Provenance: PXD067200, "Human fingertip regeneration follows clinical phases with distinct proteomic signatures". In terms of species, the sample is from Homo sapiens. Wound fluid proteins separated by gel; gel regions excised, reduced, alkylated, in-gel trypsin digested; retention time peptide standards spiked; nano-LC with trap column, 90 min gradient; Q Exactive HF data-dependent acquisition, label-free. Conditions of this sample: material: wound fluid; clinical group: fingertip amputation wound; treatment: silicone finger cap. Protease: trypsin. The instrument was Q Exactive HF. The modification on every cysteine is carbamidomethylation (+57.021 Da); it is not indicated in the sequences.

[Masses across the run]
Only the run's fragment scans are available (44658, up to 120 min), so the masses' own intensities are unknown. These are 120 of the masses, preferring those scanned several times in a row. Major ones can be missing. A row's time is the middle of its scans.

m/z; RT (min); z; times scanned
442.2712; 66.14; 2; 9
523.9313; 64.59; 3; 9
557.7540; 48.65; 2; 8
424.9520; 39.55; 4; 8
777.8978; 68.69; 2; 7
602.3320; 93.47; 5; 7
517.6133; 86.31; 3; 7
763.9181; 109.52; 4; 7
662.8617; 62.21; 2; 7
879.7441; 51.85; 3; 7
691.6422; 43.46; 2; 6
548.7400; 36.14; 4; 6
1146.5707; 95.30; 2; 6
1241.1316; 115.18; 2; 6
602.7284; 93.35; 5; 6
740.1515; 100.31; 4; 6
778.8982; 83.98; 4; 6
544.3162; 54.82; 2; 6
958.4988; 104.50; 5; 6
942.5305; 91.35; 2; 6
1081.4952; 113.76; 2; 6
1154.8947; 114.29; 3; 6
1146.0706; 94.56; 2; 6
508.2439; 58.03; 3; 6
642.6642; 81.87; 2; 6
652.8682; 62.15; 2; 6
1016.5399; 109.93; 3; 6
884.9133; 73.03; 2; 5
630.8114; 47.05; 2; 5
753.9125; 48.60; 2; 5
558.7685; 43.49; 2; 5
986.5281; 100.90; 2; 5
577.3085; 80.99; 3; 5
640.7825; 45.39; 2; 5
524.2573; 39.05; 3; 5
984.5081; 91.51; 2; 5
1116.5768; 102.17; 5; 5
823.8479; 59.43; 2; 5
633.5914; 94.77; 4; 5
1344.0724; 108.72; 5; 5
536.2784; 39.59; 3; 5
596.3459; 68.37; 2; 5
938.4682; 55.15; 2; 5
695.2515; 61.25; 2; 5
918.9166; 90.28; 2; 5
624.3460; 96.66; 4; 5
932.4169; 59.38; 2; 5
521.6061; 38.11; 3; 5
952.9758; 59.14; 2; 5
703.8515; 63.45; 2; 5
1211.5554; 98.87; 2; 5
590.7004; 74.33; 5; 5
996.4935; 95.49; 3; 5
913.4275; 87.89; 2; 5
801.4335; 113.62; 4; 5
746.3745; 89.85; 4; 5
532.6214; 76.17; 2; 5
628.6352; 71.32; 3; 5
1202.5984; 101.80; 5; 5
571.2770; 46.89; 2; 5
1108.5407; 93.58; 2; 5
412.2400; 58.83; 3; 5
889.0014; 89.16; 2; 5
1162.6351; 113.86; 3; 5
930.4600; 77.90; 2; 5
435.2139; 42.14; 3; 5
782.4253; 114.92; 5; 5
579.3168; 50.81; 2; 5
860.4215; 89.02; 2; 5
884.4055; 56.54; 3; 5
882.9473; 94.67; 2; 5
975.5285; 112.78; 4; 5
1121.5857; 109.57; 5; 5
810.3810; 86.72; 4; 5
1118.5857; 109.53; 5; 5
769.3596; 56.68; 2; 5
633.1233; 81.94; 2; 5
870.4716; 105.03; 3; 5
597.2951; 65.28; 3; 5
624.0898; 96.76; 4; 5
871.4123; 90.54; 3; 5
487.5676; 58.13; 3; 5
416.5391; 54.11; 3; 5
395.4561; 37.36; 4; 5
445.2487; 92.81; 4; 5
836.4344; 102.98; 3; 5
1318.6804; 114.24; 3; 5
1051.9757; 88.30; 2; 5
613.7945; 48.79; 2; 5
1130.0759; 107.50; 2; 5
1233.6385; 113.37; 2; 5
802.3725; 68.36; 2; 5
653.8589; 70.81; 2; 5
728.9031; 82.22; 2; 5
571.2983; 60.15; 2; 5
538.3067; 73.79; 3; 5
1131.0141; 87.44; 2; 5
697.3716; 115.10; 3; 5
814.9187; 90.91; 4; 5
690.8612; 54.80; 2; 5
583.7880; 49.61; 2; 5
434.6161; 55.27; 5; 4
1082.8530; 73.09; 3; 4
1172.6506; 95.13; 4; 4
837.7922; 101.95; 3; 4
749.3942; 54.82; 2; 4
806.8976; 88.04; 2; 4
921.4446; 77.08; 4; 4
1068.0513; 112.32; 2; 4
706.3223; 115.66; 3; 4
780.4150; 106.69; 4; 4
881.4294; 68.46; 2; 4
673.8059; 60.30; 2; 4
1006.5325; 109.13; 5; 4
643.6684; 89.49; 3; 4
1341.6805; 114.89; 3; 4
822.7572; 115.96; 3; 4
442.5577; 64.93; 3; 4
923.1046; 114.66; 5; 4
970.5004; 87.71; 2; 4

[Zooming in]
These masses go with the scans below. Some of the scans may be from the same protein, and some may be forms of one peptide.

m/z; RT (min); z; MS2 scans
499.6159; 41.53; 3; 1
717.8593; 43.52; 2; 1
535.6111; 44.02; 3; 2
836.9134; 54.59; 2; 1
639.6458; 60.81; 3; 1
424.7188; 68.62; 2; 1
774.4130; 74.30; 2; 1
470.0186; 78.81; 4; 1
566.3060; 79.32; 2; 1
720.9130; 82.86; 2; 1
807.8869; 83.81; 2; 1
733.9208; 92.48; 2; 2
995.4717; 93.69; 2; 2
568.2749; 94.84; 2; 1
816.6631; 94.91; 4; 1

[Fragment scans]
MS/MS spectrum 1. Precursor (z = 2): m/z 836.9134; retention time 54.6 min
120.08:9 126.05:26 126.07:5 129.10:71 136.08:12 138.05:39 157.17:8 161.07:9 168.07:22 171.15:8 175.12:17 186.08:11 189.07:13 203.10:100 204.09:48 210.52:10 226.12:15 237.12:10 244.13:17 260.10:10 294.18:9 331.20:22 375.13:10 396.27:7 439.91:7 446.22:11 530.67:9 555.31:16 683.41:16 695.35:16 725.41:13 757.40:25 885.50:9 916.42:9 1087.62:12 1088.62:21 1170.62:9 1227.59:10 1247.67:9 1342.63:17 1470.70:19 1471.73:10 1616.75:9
Ions assigned: 161.07 [a2], 189.07 [b2], 203.10 [y2], 260.10 [b3], 331.20 [y3], 375.13 [b4], 446.22 [y4], 555.31 [internal-PTIDK], 757.40 [y7], 885.50 [y8], 916.42 [b9], 1170.62 [y11], 1227.59 [b12], 1342.63 [b13], 1470.70 [b14]
Sequence: GMADQDGLKPTIDKPS
ID confidence: 99%
Could also be: none close

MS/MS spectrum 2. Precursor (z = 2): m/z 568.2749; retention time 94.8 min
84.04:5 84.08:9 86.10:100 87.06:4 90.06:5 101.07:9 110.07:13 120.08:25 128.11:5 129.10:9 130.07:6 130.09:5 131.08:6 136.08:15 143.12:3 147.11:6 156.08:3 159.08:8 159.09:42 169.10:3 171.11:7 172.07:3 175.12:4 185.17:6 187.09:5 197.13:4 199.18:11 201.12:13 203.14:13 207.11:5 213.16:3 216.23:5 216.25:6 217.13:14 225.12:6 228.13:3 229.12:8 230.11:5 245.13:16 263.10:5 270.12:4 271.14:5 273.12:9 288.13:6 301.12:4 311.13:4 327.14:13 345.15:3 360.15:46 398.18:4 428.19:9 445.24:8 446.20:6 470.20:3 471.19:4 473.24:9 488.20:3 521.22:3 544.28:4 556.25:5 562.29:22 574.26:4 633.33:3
Ions assigned: 84.04 [imm Q-NH3], 86.10 [imm L/I], 90.06 [y1], 101.07 [imm Q], 120.08 [imm F], 131.08 [a2], 159.08 [b2], 159.09 [imm W], 201.12 [internal-DL-CO], 203.14 [y2], 217.13 [internal-PF-CO], 229.12 [internal-DL], 230.11 [internal-TQ], 245.13 [internal-PF], 263.10 [internal-FD], 270.12 [internal-TW-H2O], 288.13 [internal-TW], 327.14 [b3-H2O], 345.15 [b3], 360.15 [internal-PFD], 428.19 [b4-H2O], 446.20 [b4], 473.24 [internal-PFDL], 544.28 [y5-H2O], 556.25 [b5-H2O], 562.29 [y5], 574.26 [b5]
Sequence: GTWTQPFDLA
ID confidence: 99%
Could also be: none close

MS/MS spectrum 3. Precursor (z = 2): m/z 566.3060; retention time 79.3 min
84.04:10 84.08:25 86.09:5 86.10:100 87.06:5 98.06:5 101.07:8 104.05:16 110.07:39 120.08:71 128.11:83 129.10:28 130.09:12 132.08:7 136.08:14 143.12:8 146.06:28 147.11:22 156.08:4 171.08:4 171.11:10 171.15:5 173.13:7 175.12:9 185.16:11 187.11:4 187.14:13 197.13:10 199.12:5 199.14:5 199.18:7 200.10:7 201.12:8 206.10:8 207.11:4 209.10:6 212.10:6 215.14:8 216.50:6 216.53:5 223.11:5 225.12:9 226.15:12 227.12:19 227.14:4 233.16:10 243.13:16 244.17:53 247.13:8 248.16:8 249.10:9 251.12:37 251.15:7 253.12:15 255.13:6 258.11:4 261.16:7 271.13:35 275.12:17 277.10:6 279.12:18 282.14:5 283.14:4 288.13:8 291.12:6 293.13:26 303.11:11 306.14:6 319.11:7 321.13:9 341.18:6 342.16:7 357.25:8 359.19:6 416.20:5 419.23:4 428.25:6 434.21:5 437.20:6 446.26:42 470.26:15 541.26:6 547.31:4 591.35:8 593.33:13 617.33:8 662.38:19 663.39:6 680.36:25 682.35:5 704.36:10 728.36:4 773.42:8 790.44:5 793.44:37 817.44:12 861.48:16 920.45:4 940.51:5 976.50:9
Ions assigned: 84.04 [imm Q-NH3], 84.08 [imm K-NH3], 86.10 [imm L/I], 101.07 [imm Q], 120.08 [imm F], 128.11 [a1], 129.10 [y1-H2O], 130.09 [y1-NH3], 147.11 [y1], 226.15 [y2-H2O], 227.14 [y2-NH3], 243.13 [a2], 244.17 [y2], 253.12 [b2-H2O], 271.13 [b2], 288.13 [internal-ASF-H2O], 306.14 [internal-ASF], 342.16 [b3], 357.25 [y3], 419.23 [internal-ASFL], 541.26 [b5], 591.35 [y5], 662.38 [y6], 773.42 [y7-NH3], 790.44 [y7], 861.48 [y8], 976.50 [y9]
Sequence: [+42.0106]-LDAQASFLPK
ID confidence: 80%
Could also be: none close

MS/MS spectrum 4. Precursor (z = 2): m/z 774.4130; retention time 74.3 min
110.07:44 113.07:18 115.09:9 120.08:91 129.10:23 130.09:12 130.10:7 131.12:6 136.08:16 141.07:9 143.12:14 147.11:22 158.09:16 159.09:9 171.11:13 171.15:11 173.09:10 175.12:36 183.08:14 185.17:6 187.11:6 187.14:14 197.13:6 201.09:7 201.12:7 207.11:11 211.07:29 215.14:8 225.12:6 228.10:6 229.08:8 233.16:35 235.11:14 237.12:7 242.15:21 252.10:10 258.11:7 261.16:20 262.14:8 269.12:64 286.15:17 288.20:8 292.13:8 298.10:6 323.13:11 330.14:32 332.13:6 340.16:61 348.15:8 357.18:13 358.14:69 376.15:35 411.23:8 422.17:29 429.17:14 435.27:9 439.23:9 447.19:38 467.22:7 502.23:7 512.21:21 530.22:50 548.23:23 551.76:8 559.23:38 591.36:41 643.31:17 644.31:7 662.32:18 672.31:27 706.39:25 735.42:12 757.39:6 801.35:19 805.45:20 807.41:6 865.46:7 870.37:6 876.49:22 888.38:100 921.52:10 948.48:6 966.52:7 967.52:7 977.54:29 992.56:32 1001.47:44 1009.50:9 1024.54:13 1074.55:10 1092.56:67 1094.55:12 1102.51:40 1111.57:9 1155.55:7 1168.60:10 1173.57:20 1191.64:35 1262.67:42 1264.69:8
Ions assigned: 120.08 [imm F], 130.10 [a1], 158.09 [y1-NH3], 175.12 [y1], 269.12 [b2-NH3], 286.15 [b2], 288.20 [y2], 340.16 [b3-NH3], 357.18 [b3], 435.27 [y3], 439.23 [b4-NH3], 591.36 [y5], 706.39 [y6], 805.45 [y7], 876.49 [y8], 977.54 [y9], 1074.55 [y10-H2O], 1092.56 [y10], 1191.64 [y11], 1262.67 [y12]
Sequence: R[+0.9840]QAVDTAVDGVFIR
ID confidence: 90%
Could also be: none close

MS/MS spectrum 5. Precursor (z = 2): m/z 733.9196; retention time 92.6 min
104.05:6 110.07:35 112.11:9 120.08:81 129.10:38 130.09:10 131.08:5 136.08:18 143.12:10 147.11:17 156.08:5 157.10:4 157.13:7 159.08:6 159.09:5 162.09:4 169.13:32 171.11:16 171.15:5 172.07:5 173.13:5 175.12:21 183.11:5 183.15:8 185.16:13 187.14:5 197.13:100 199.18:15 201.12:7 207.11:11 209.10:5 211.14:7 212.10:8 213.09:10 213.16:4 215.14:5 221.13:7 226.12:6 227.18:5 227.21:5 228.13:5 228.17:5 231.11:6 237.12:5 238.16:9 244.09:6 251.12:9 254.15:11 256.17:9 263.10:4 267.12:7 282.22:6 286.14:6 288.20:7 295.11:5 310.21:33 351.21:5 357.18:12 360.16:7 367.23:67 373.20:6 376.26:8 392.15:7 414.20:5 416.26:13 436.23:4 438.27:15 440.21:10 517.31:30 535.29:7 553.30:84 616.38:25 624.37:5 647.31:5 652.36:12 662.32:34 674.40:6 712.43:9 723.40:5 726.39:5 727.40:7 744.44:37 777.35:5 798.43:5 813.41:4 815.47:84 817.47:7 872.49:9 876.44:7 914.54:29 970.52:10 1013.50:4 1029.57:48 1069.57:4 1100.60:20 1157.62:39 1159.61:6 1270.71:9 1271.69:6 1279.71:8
Ions assigned: 112.11 [a1], 131.08 [internal-TG-CO], 143.12 [internal-GL-CO], 159.08 [internal-TG], 169.13 [a2], 171.11 [internal-GL], 173.13 [internal-VT-CO], 175.12 [y1], 183.11 [internal-VT-H2O], 197.13 [b2], 201.12 [internal-VT], 228.13 [internal-QV], 244.09 [internal-GAD], 282.22 [a3], 286.14 [internal-ADV], 288.20 [y2], 310.21 [b3], 357.18 [internal-LGAD], 367.23 [b4], 414.20 [internal-DVAQ], 416.26 [y4], 438.27 [b5], 517.31 [y5], 535.29 [b6-H2O], 553.30 [b6], 616.38 [y6], 624.37 [a7], 652.36 [b7], 723.40 [b8], 727.40 [y7-NH3], 744.44 [y7], 815.47 [y8], 914.54 [y9], 1029.57 [y10], 1100.60 [y11], 1157.62 [y12], 1270.71 [y13]
Sequence: [+26.0157]-LGLGADVAQVTGALR
ID confidence: 90%
Could also be: none close

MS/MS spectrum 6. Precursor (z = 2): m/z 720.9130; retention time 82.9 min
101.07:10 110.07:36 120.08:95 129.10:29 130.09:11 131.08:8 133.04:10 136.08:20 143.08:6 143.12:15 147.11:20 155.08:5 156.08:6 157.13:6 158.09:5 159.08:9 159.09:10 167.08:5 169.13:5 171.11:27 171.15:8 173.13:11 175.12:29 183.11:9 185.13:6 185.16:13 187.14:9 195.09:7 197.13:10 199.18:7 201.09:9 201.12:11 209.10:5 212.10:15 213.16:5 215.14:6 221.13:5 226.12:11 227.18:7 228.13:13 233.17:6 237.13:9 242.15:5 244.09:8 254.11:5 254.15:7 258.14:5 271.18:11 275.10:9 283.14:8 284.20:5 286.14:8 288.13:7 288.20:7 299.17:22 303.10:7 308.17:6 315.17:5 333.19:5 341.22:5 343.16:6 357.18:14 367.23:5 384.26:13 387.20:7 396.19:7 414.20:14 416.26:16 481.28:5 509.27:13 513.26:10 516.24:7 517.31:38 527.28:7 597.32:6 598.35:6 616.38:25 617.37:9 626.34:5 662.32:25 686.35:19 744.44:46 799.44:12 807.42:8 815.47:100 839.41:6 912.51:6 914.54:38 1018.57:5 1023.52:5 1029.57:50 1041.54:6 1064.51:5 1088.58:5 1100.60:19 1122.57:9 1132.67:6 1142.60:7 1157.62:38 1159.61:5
Against scan 5, this peptide measures about 26.01 Da lighter. Shared peaks include scan 5's y5, y6, y7, y8, y9, y10, y11 and y12. Moved by the same mass: that scan's b2 to 171.11, b3 to 284.20, b4 to 341.22, b6 to 527.28.
Ions assigned: 101.07 [imm Q], 143.12 [a2], 158.09 [y1-NH3], 171.11 [b2], 175.12 [y1], 228.13 [internal-GLG], 242.15 [internal-LGA], 244.09 [internal-GAD], 258.14 [internal-VTG], 271.18 [y2-NH3], 284.20 [b3], 286.14 [internal-ADV], 288.20 [y2], 299.17 [internal-VAQ], 341.22 [b4], 343.16 [internal-GADV], 357.18 [internal-LGAD], 414.20 [internal-DVAQ], 416.26 [y4], 509.27 [b6-H2O], 517.31 [y5], 527.28 [b6], 616.38 [y6], 744.44 [y7], 815.47 [y8], 914.54 [y9], 1029.57 [y10], 1100.60 [y11], 1157.62 [y12]
Sequence: LGLGADVAQVTGALR
ID confidence: 99%
Could also be: none close

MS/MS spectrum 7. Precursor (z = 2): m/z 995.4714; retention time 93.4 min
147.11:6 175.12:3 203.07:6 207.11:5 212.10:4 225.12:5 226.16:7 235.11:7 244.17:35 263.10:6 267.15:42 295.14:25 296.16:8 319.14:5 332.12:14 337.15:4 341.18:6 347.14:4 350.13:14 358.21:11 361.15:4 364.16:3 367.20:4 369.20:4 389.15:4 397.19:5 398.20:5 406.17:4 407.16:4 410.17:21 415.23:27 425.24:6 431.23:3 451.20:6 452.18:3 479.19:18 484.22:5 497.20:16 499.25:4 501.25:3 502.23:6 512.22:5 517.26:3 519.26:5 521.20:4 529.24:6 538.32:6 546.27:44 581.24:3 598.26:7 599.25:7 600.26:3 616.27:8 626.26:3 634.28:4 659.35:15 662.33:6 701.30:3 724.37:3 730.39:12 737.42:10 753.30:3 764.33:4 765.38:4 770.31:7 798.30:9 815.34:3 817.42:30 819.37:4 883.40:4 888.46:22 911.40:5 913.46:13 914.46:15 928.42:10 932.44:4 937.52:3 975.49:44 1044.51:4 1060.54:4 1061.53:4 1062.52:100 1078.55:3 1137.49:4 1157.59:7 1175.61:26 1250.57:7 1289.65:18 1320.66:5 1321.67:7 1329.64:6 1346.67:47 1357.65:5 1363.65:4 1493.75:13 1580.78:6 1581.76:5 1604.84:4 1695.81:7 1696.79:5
Ions assigned: 147.11 [y1], 203.07 [internal-DS], 207.11 [internal-SF-CO], 212.10 [internal-NP], 226.16 [y2-H2O], 235.11 [internal-SF], 244.17 [y2], 263.10 [internal-FD], 267.15 [a2], 295.14 [b2], 319.14 [internal-FGN], 332.12 [internal-FDS-H2O], 341.18 [y3-NH3], 350.13 [internal-FDS], 358.21 [y3], 398.20 [y4-NH3], 406.17 [internal-SFGN], 407.16 [internal-DSFG], 410.17 [b3], 415.23 [y4], 479.19 [b4-H2O], 497.20 [b4], 529.24 [y5-NH3], 546.27 [y5], 626.26 [b5-H2O], 659.35 [y6], 730.39 [y7], 798.30 [b7-NH3], 815.34 [b7], 817.42 [y8], 888.46 [y9], 911.40 [b8-NH3], 928.42 [b8], 975.49 [y10], 1044.51 [y11-H2O], 1062.52 [y11], 1175.61 [y12], 1289.65 [y13], 1329.64 [y14-NH3], 1346.67 [y14], 1493.75 [y15], 1580.78 [y16], 1695.81 [y17]
Sequence: FFDSFGNLSSASAIMGNPK
ID confidence: 99%
Could also be: none close

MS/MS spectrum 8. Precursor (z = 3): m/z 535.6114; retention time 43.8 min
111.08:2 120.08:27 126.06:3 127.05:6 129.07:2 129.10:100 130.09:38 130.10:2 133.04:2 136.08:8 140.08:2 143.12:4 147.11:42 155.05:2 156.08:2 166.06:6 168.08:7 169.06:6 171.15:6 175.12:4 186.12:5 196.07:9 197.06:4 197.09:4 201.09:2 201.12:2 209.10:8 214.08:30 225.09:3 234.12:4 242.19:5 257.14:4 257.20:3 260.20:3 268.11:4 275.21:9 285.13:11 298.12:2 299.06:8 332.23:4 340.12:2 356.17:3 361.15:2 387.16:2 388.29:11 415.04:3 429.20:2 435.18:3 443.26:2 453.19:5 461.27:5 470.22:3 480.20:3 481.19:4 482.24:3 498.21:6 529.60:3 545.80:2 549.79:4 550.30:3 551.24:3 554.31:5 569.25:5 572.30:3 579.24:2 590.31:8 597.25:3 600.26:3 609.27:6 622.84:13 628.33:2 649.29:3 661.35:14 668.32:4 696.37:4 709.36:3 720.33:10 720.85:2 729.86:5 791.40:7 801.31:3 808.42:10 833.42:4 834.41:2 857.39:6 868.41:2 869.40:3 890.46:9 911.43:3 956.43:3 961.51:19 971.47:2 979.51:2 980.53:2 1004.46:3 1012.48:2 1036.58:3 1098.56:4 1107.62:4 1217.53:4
Ions assigned: 120.08 [imm F], 129.10 [y1-H2O], 130.09 [y1-NH3], 136.08 [imm Y], 147.11 [y1], 196.07 [b2-H2O], 197.06 [b2-NH3], 214.08 [b2], 257.20 [y2-H2O], 275.21 [y2], 356.17 [internal-FHA], 361.15 [b3], 387.16 [internal-RDD], 388.29 [y3], 470.22 [a4], 480.20 [b4-H2O], 481.19 [b4-NH3], 498.21 [b4], 529.60 [precursor-H2O+++], 545.80 [y9-NH3++], 551.24 [b5-H2O], 554.31 [y9++], 569.25 [b5], 600.26 [b10-H2O++], 609.27 [b10++], 622.84 [y10++], 668.32 [b6], 696.37 [y11++], 720.85 [b12-H2O++], 729.86 [b12++], 1036.58 [y8], 1107.62 [y9], 1217.53 [b10]
Sequence: [+42.0106]-GNFHAVYRDDLKK
ID confidence: 80%
Could also be: none close

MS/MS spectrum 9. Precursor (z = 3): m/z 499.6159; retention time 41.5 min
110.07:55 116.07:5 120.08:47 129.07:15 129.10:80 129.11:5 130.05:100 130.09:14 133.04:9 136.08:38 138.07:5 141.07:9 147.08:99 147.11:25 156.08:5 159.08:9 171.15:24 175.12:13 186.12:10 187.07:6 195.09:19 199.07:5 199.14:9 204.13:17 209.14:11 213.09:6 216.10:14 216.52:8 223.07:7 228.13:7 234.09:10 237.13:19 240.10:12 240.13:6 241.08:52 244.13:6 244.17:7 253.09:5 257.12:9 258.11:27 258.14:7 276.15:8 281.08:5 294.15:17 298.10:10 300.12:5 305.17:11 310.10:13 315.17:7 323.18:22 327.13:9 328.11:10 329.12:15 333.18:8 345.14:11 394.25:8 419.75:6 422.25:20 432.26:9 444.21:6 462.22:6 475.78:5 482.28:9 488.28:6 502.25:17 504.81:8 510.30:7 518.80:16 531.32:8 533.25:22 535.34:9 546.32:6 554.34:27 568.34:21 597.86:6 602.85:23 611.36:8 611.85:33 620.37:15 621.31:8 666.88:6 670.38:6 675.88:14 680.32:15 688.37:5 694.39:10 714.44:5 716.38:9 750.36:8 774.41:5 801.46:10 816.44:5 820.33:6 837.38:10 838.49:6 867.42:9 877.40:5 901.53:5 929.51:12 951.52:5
Ions assigned: 110.07 [imm H], 120.08 [imm F], 129.07 [y1-H2O], 129.11 [imm R], 130.05 [y1-NH3], 147.08 [y1], 186.12 [b2], 257.12 [y2-H2O], 258.11 [y2-NH3], 294.15 [internal-GHV], 305.17 [b3-H2O], 315.17 [internal-VSQ], 323.18 [b3], 345.14 [y3-NH3], 394.25 [a4], 419.75 [b7++], 422.25 [b4], 444.21 [y4-NH3], 518.80 [b9++], 535.34 [b5], 568.34 [b10++], 602.85 [b11-H2O++], 611.85 [b11++], 666.88 [b12-H2O++], 675.88 [b12++], 838.49 [b7]
Sequence: KGHVLFRPTVSQQ
ID confidence: 99%
Could also be: none close

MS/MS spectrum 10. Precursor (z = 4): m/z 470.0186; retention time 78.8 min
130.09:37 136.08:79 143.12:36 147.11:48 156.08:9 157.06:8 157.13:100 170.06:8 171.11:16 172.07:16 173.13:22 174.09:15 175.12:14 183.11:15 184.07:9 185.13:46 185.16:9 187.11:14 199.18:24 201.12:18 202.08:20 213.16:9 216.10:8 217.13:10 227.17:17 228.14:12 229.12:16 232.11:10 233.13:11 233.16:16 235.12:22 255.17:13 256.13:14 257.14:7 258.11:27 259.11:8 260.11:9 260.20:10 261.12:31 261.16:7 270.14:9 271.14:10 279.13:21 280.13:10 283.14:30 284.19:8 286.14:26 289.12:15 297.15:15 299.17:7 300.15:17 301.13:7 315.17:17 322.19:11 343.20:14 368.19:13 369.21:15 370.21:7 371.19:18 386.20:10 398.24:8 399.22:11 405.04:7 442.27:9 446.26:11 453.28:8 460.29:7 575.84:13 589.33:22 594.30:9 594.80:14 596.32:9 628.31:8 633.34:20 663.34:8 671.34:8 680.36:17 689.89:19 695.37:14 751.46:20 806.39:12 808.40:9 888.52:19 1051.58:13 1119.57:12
Ions assigned: 130.09 [y1-NH3], 136.08 [imm Y], 147.11 [y1], 157.13 [a2], 185.13 [b2], 260.20 [y2], 297.15 [internal-LNS-H2O], 299.17 [b3], 315.17 [internal-LNS], 368.19 [b4-H2O], 386.20 [b4], 575.84 [y9++], 633.34 [y10++], 689.89 [y11++], 751.46 [y6], 888.52 [y7], 1051.58 [y8]
Sequence: ALNSIIDVYHKYSLIK
ID confidence: 99%
Could also be: none close

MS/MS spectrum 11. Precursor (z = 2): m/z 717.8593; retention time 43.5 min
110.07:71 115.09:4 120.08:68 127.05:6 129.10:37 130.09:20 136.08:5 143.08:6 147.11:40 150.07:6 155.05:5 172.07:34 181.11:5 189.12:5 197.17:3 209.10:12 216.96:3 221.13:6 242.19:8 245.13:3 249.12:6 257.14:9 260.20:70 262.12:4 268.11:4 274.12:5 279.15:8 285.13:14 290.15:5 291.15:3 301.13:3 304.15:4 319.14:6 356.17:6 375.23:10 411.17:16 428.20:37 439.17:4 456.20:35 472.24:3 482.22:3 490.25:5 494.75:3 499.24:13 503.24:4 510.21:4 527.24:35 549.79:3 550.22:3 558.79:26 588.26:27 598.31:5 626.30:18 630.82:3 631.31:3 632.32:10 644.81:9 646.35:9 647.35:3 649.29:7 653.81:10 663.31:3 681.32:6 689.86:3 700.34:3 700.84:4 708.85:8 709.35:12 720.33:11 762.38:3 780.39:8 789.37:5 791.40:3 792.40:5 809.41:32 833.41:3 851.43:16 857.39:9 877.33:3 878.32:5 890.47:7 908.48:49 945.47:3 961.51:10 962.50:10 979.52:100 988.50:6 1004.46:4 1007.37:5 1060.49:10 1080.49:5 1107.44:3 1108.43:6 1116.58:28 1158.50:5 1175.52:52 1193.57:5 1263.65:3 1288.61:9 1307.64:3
Ions assigned: 110.07 [imm H], 120.08 [imm F], 129.10 [y1-H2O], 130.09 [y1-NH3], 136.08 [imm Y], 147.11 [y1], 155.05 [b2-NH3], 172.07 [b2], 181.11 [internal-HA-CO], 209.10 [internal-HA], 242.19 [y2-H2O], 257.14 [internal-FH-CO], 260.20 [y2], 262.12 [internal-NF], 285.13 [internal-FH], 301.13 [b3-H2O], 319.14 [b3], 356.17 [internal-FHA], 375.23 [y3], 428.20 [a4], 439.17 [b4-NH3], 456.20 [b4], 472.24 [y4-H2O], 490.25 [y4], 499.24 [a5], 510.21 [b5-NH3], 527.24 [b5], 549.79 [y9-H2O++], 558.79 [y9++], 588.26 [b10++], 598.31 [a6], 626.30 [b6], 632.32 [y10++], 644.81 [b11++], 646.35 [y5], 708.85 [precursor-H2O++], 709.35 [precursor-NH3++], 789.37 [b7], 791.40 [y6-H2O], 809.41 [y6], 890.47 [y7-H2O], 908.48 [y7], 945.47 [b8], 961.51 [y8-H2O], 962.50 [y8-NH3], 979.52 [y8], 1060.49 [b9], 1116.58 [y9], 1158.50 [b10-NH3], 1175.52 [b10], 1263.65 [y10], 1288.61 [b11]
Sequence: GNFHAVYRDDLK
ID confidence: 99%
Could also be: none close

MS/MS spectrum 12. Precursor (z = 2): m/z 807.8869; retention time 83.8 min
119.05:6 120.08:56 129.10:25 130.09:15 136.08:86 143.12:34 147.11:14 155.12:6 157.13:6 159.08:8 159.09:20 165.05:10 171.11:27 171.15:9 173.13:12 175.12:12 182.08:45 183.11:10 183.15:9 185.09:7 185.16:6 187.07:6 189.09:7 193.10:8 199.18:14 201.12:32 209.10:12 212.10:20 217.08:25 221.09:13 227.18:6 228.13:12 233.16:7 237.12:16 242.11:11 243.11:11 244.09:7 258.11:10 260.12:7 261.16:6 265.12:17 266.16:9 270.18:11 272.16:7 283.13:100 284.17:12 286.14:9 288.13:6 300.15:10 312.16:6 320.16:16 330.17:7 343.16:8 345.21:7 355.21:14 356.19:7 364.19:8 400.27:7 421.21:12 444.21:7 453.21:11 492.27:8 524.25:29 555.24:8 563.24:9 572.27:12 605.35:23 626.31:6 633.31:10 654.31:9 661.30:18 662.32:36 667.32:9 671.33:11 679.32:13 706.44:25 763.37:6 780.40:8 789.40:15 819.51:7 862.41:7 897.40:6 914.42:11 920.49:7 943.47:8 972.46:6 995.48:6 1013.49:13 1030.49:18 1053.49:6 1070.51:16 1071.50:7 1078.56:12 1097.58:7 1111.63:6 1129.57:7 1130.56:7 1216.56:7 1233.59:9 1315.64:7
Ions assigned: 136.08 [imm Y], 182.08 [y1], 189.09 [a2], 217.08 [b2], 265.12 [y2-H2O], 283.13 [y2], 312.16 [b3-H2O], 320.16 [internal-VGY], 330.17 [b3], 343.16 [internal-QVD], 356.19 [internal-LNQ], 364.19 [y3-H2O], 421.21 [internal-GYVT], 444.21 [b4], 555.24 [b5-NH3], 572.27 [b5], 654.31 [b6-NH3], 671.33 [b6], 914.42 [b8], 995.48 [b9-H2O], 1013.49 [b9], 1053.49 [b10-NH3], 1070.51 [b10], 1216.56 [b11-NH3]
Sequence: SELNQVDQVGYVTY
ID confidence: 99%
Could also be: none close

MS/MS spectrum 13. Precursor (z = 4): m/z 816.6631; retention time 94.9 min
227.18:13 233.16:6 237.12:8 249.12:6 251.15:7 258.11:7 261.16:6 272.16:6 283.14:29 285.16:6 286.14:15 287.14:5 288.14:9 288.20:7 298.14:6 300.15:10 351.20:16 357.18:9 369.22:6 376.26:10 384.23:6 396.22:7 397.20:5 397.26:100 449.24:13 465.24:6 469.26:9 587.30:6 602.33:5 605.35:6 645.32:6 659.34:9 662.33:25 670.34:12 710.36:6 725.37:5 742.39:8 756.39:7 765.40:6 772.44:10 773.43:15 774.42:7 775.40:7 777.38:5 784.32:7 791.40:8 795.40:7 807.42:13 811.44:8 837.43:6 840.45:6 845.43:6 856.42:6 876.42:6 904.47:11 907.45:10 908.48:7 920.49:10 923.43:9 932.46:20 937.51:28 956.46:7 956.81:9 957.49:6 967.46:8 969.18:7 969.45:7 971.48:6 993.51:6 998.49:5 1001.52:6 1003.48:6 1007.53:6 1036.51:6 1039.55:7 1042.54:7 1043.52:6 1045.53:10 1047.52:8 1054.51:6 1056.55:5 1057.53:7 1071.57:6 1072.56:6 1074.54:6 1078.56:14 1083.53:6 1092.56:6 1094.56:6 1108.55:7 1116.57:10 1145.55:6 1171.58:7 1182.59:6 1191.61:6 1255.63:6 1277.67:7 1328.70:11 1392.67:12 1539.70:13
Ions assigned: 227.18 [b2], 587.30 [y12-H2O++], 645.32 [y13-NH3++], 840.45 [y9-CH4SO], 904.47 [y9], 1036.51 [b17++], 1171.58 [b20-NH3++], 1191.61 [y12]
Sequence: LLVVYPWTQRFFDSFGN[+0.9840]LSSASAIM[+15.9949]GNPK picked at isotope +1
ID confidence: 20%
Could also be: LLVVYPWTQRFFDSFGNLSSASAIM[+15.9949]GNPK picked at isotope +2 - 10%; LLVVYPWTQ[+0.9840]RFFDSFGNLSSASAIM[+15.9949]GNPK picked at isotope +1 - 5%

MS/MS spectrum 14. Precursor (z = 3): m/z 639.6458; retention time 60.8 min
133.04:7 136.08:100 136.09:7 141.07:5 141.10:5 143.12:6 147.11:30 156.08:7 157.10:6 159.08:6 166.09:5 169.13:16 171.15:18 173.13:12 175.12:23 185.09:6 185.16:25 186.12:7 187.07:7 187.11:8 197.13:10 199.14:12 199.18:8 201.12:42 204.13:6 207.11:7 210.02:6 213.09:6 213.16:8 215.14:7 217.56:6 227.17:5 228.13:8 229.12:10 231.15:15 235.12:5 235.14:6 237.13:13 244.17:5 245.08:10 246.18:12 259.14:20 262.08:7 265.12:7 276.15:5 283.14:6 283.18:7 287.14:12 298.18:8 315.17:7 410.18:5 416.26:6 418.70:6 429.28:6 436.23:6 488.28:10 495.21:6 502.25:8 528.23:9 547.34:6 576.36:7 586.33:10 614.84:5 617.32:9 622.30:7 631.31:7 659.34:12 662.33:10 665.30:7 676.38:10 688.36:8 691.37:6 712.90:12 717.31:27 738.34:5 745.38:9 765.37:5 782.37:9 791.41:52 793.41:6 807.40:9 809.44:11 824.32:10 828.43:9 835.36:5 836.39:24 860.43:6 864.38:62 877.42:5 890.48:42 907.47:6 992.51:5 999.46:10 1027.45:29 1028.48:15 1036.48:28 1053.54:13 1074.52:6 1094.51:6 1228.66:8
Ions assigned: 136.08 [imm Y], 147.11 [y1], 173.13 [y3++], 215.14 [y4-NH3++], 246.18 [y2], 547.34 [y5], 676.38 [y6], 717.31 [b6], 791.41 [y7], 836.39 [b14++], 864.38 [b7], 890.48 [y8], 1027.45 [b8], 1053.54 [y9]
Sequence: STREENFYVDETTVVK
ID confidence: 99%
Could also be: none close

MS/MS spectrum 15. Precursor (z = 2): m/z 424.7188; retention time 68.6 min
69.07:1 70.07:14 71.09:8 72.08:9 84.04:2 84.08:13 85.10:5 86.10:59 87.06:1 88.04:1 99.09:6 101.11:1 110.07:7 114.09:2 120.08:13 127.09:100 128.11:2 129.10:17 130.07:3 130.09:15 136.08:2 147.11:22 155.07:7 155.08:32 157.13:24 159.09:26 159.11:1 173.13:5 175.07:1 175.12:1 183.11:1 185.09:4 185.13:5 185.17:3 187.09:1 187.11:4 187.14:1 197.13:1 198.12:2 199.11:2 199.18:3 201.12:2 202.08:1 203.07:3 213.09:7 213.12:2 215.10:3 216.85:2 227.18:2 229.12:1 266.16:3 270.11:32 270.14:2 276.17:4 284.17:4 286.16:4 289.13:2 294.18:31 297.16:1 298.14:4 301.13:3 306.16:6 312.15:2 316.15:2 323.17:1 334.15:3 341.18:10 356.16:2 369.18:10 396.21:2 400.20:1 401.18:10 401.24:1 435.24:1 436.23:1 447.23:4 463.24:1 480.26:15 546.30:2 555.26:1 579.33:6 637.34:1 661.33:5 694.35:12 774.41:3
Ions assigned: 72.08 [imm V], 84.04 [b1], 84.08 [imm K-NH3], 88.04 [imm D], 101.11 [imm K], 120.08 [imm F], 127.09 [a2], 129.10 [y1-H2O], 130.09 [y1-NH3], 147.11 [y1], 155.08 [b2], 159.09 [imm W], 187.11 [internal-DV-CO], 215.10 [internal-DV], 270.11 [b3], 276.17 [y2-H2O], 286.16 [internal-VW], 294.18 [y2], 306.16 [internal-WF-CO], 334.15 [internal-WF], 341.18 [a4], 369.18 [b4], 401.18 [internal-DVW], 463.24 [y3-NH3], 480.26 [y3], 555.26 [b5], 579.33 [y4], 694.35 [y5]
Sequence: [+26.0157]-GADVWFK
ID confidence: 85%
Could also be: none close

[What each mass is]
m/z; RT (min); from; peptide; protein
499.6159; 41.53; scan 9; KGHVLFRPTVSQQ; ITIH1
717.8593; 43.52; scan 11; GNFHAVYRDDLK; S100A8
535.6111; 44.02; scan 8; [+42.0106]-GNFHAVYRDDLKK (uncertain); S100A8, if the peptide is right
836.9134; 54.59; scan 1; GMADQDGLKPTIDKPS; ITIH1
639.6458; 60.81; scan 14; STREENFYVDETTVVK; SERPINA6
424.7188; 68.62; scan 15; [+26.0157]-GADVWFK; S100A8
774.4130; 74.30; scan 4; R[+0.9840]QAVDTAVDGVFIR; ITIH1
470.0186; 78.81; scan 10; ALNSIIDVYHKYSLIK; S100A8
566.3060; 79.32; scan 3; [+42.0106]-LDAQASFLPK (uncertain); ITIH1, if the peptide is right
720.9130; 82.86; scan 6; LGLGADVAQVTGALR; MMP9
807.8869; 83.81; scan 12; SELNQVDQVGYVTY; MMP9
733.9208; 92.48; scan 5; [+26.0157]-LGLGADVAQVTGALR; MMP9
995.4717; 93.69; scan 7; FFDSFGNLSSASAIMGNPK; HBG2 (or a close relative)
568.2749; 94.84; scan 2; GTWTQPFDLA; SERPINA6
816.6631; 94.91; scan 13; LLVVYPWTQRFFDSFGN[+0.9840]LSSASAIM[+15.9949]GNPK picked at isotope +1 (only a guess); HBG2 (or a close relative), if the peptide is right

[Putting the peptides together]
- Scans 1, 4 and 9: 3 peptides of Inter-alpha-trypsin inhibitor heavy chain H1 (ITIH1, P19827). These scans cover residues 41-54, 229-241 and 613-628 of its 911 residues. Scan 3 may belong here too.
- Scans 2 and 14: 2 peptides of Corticosteroid-binding globulin (SERPINA6, P08185). These scans cover residues 205-230 of its 405 residues.
- Scans 5, 6 and 12: 2 peptides of Matrix metalloproteinase-9 (MMP9, P14780). These scans cover residues 604-618 and 686-699 of its 707 residues.
- Scans 10, 11 and 15: 3 peptides of Protein S100-A8 (S100A8, P05109). These scans cover residues 8-35 and 50-56 of its 93 residues. Scan 8 may belong here too.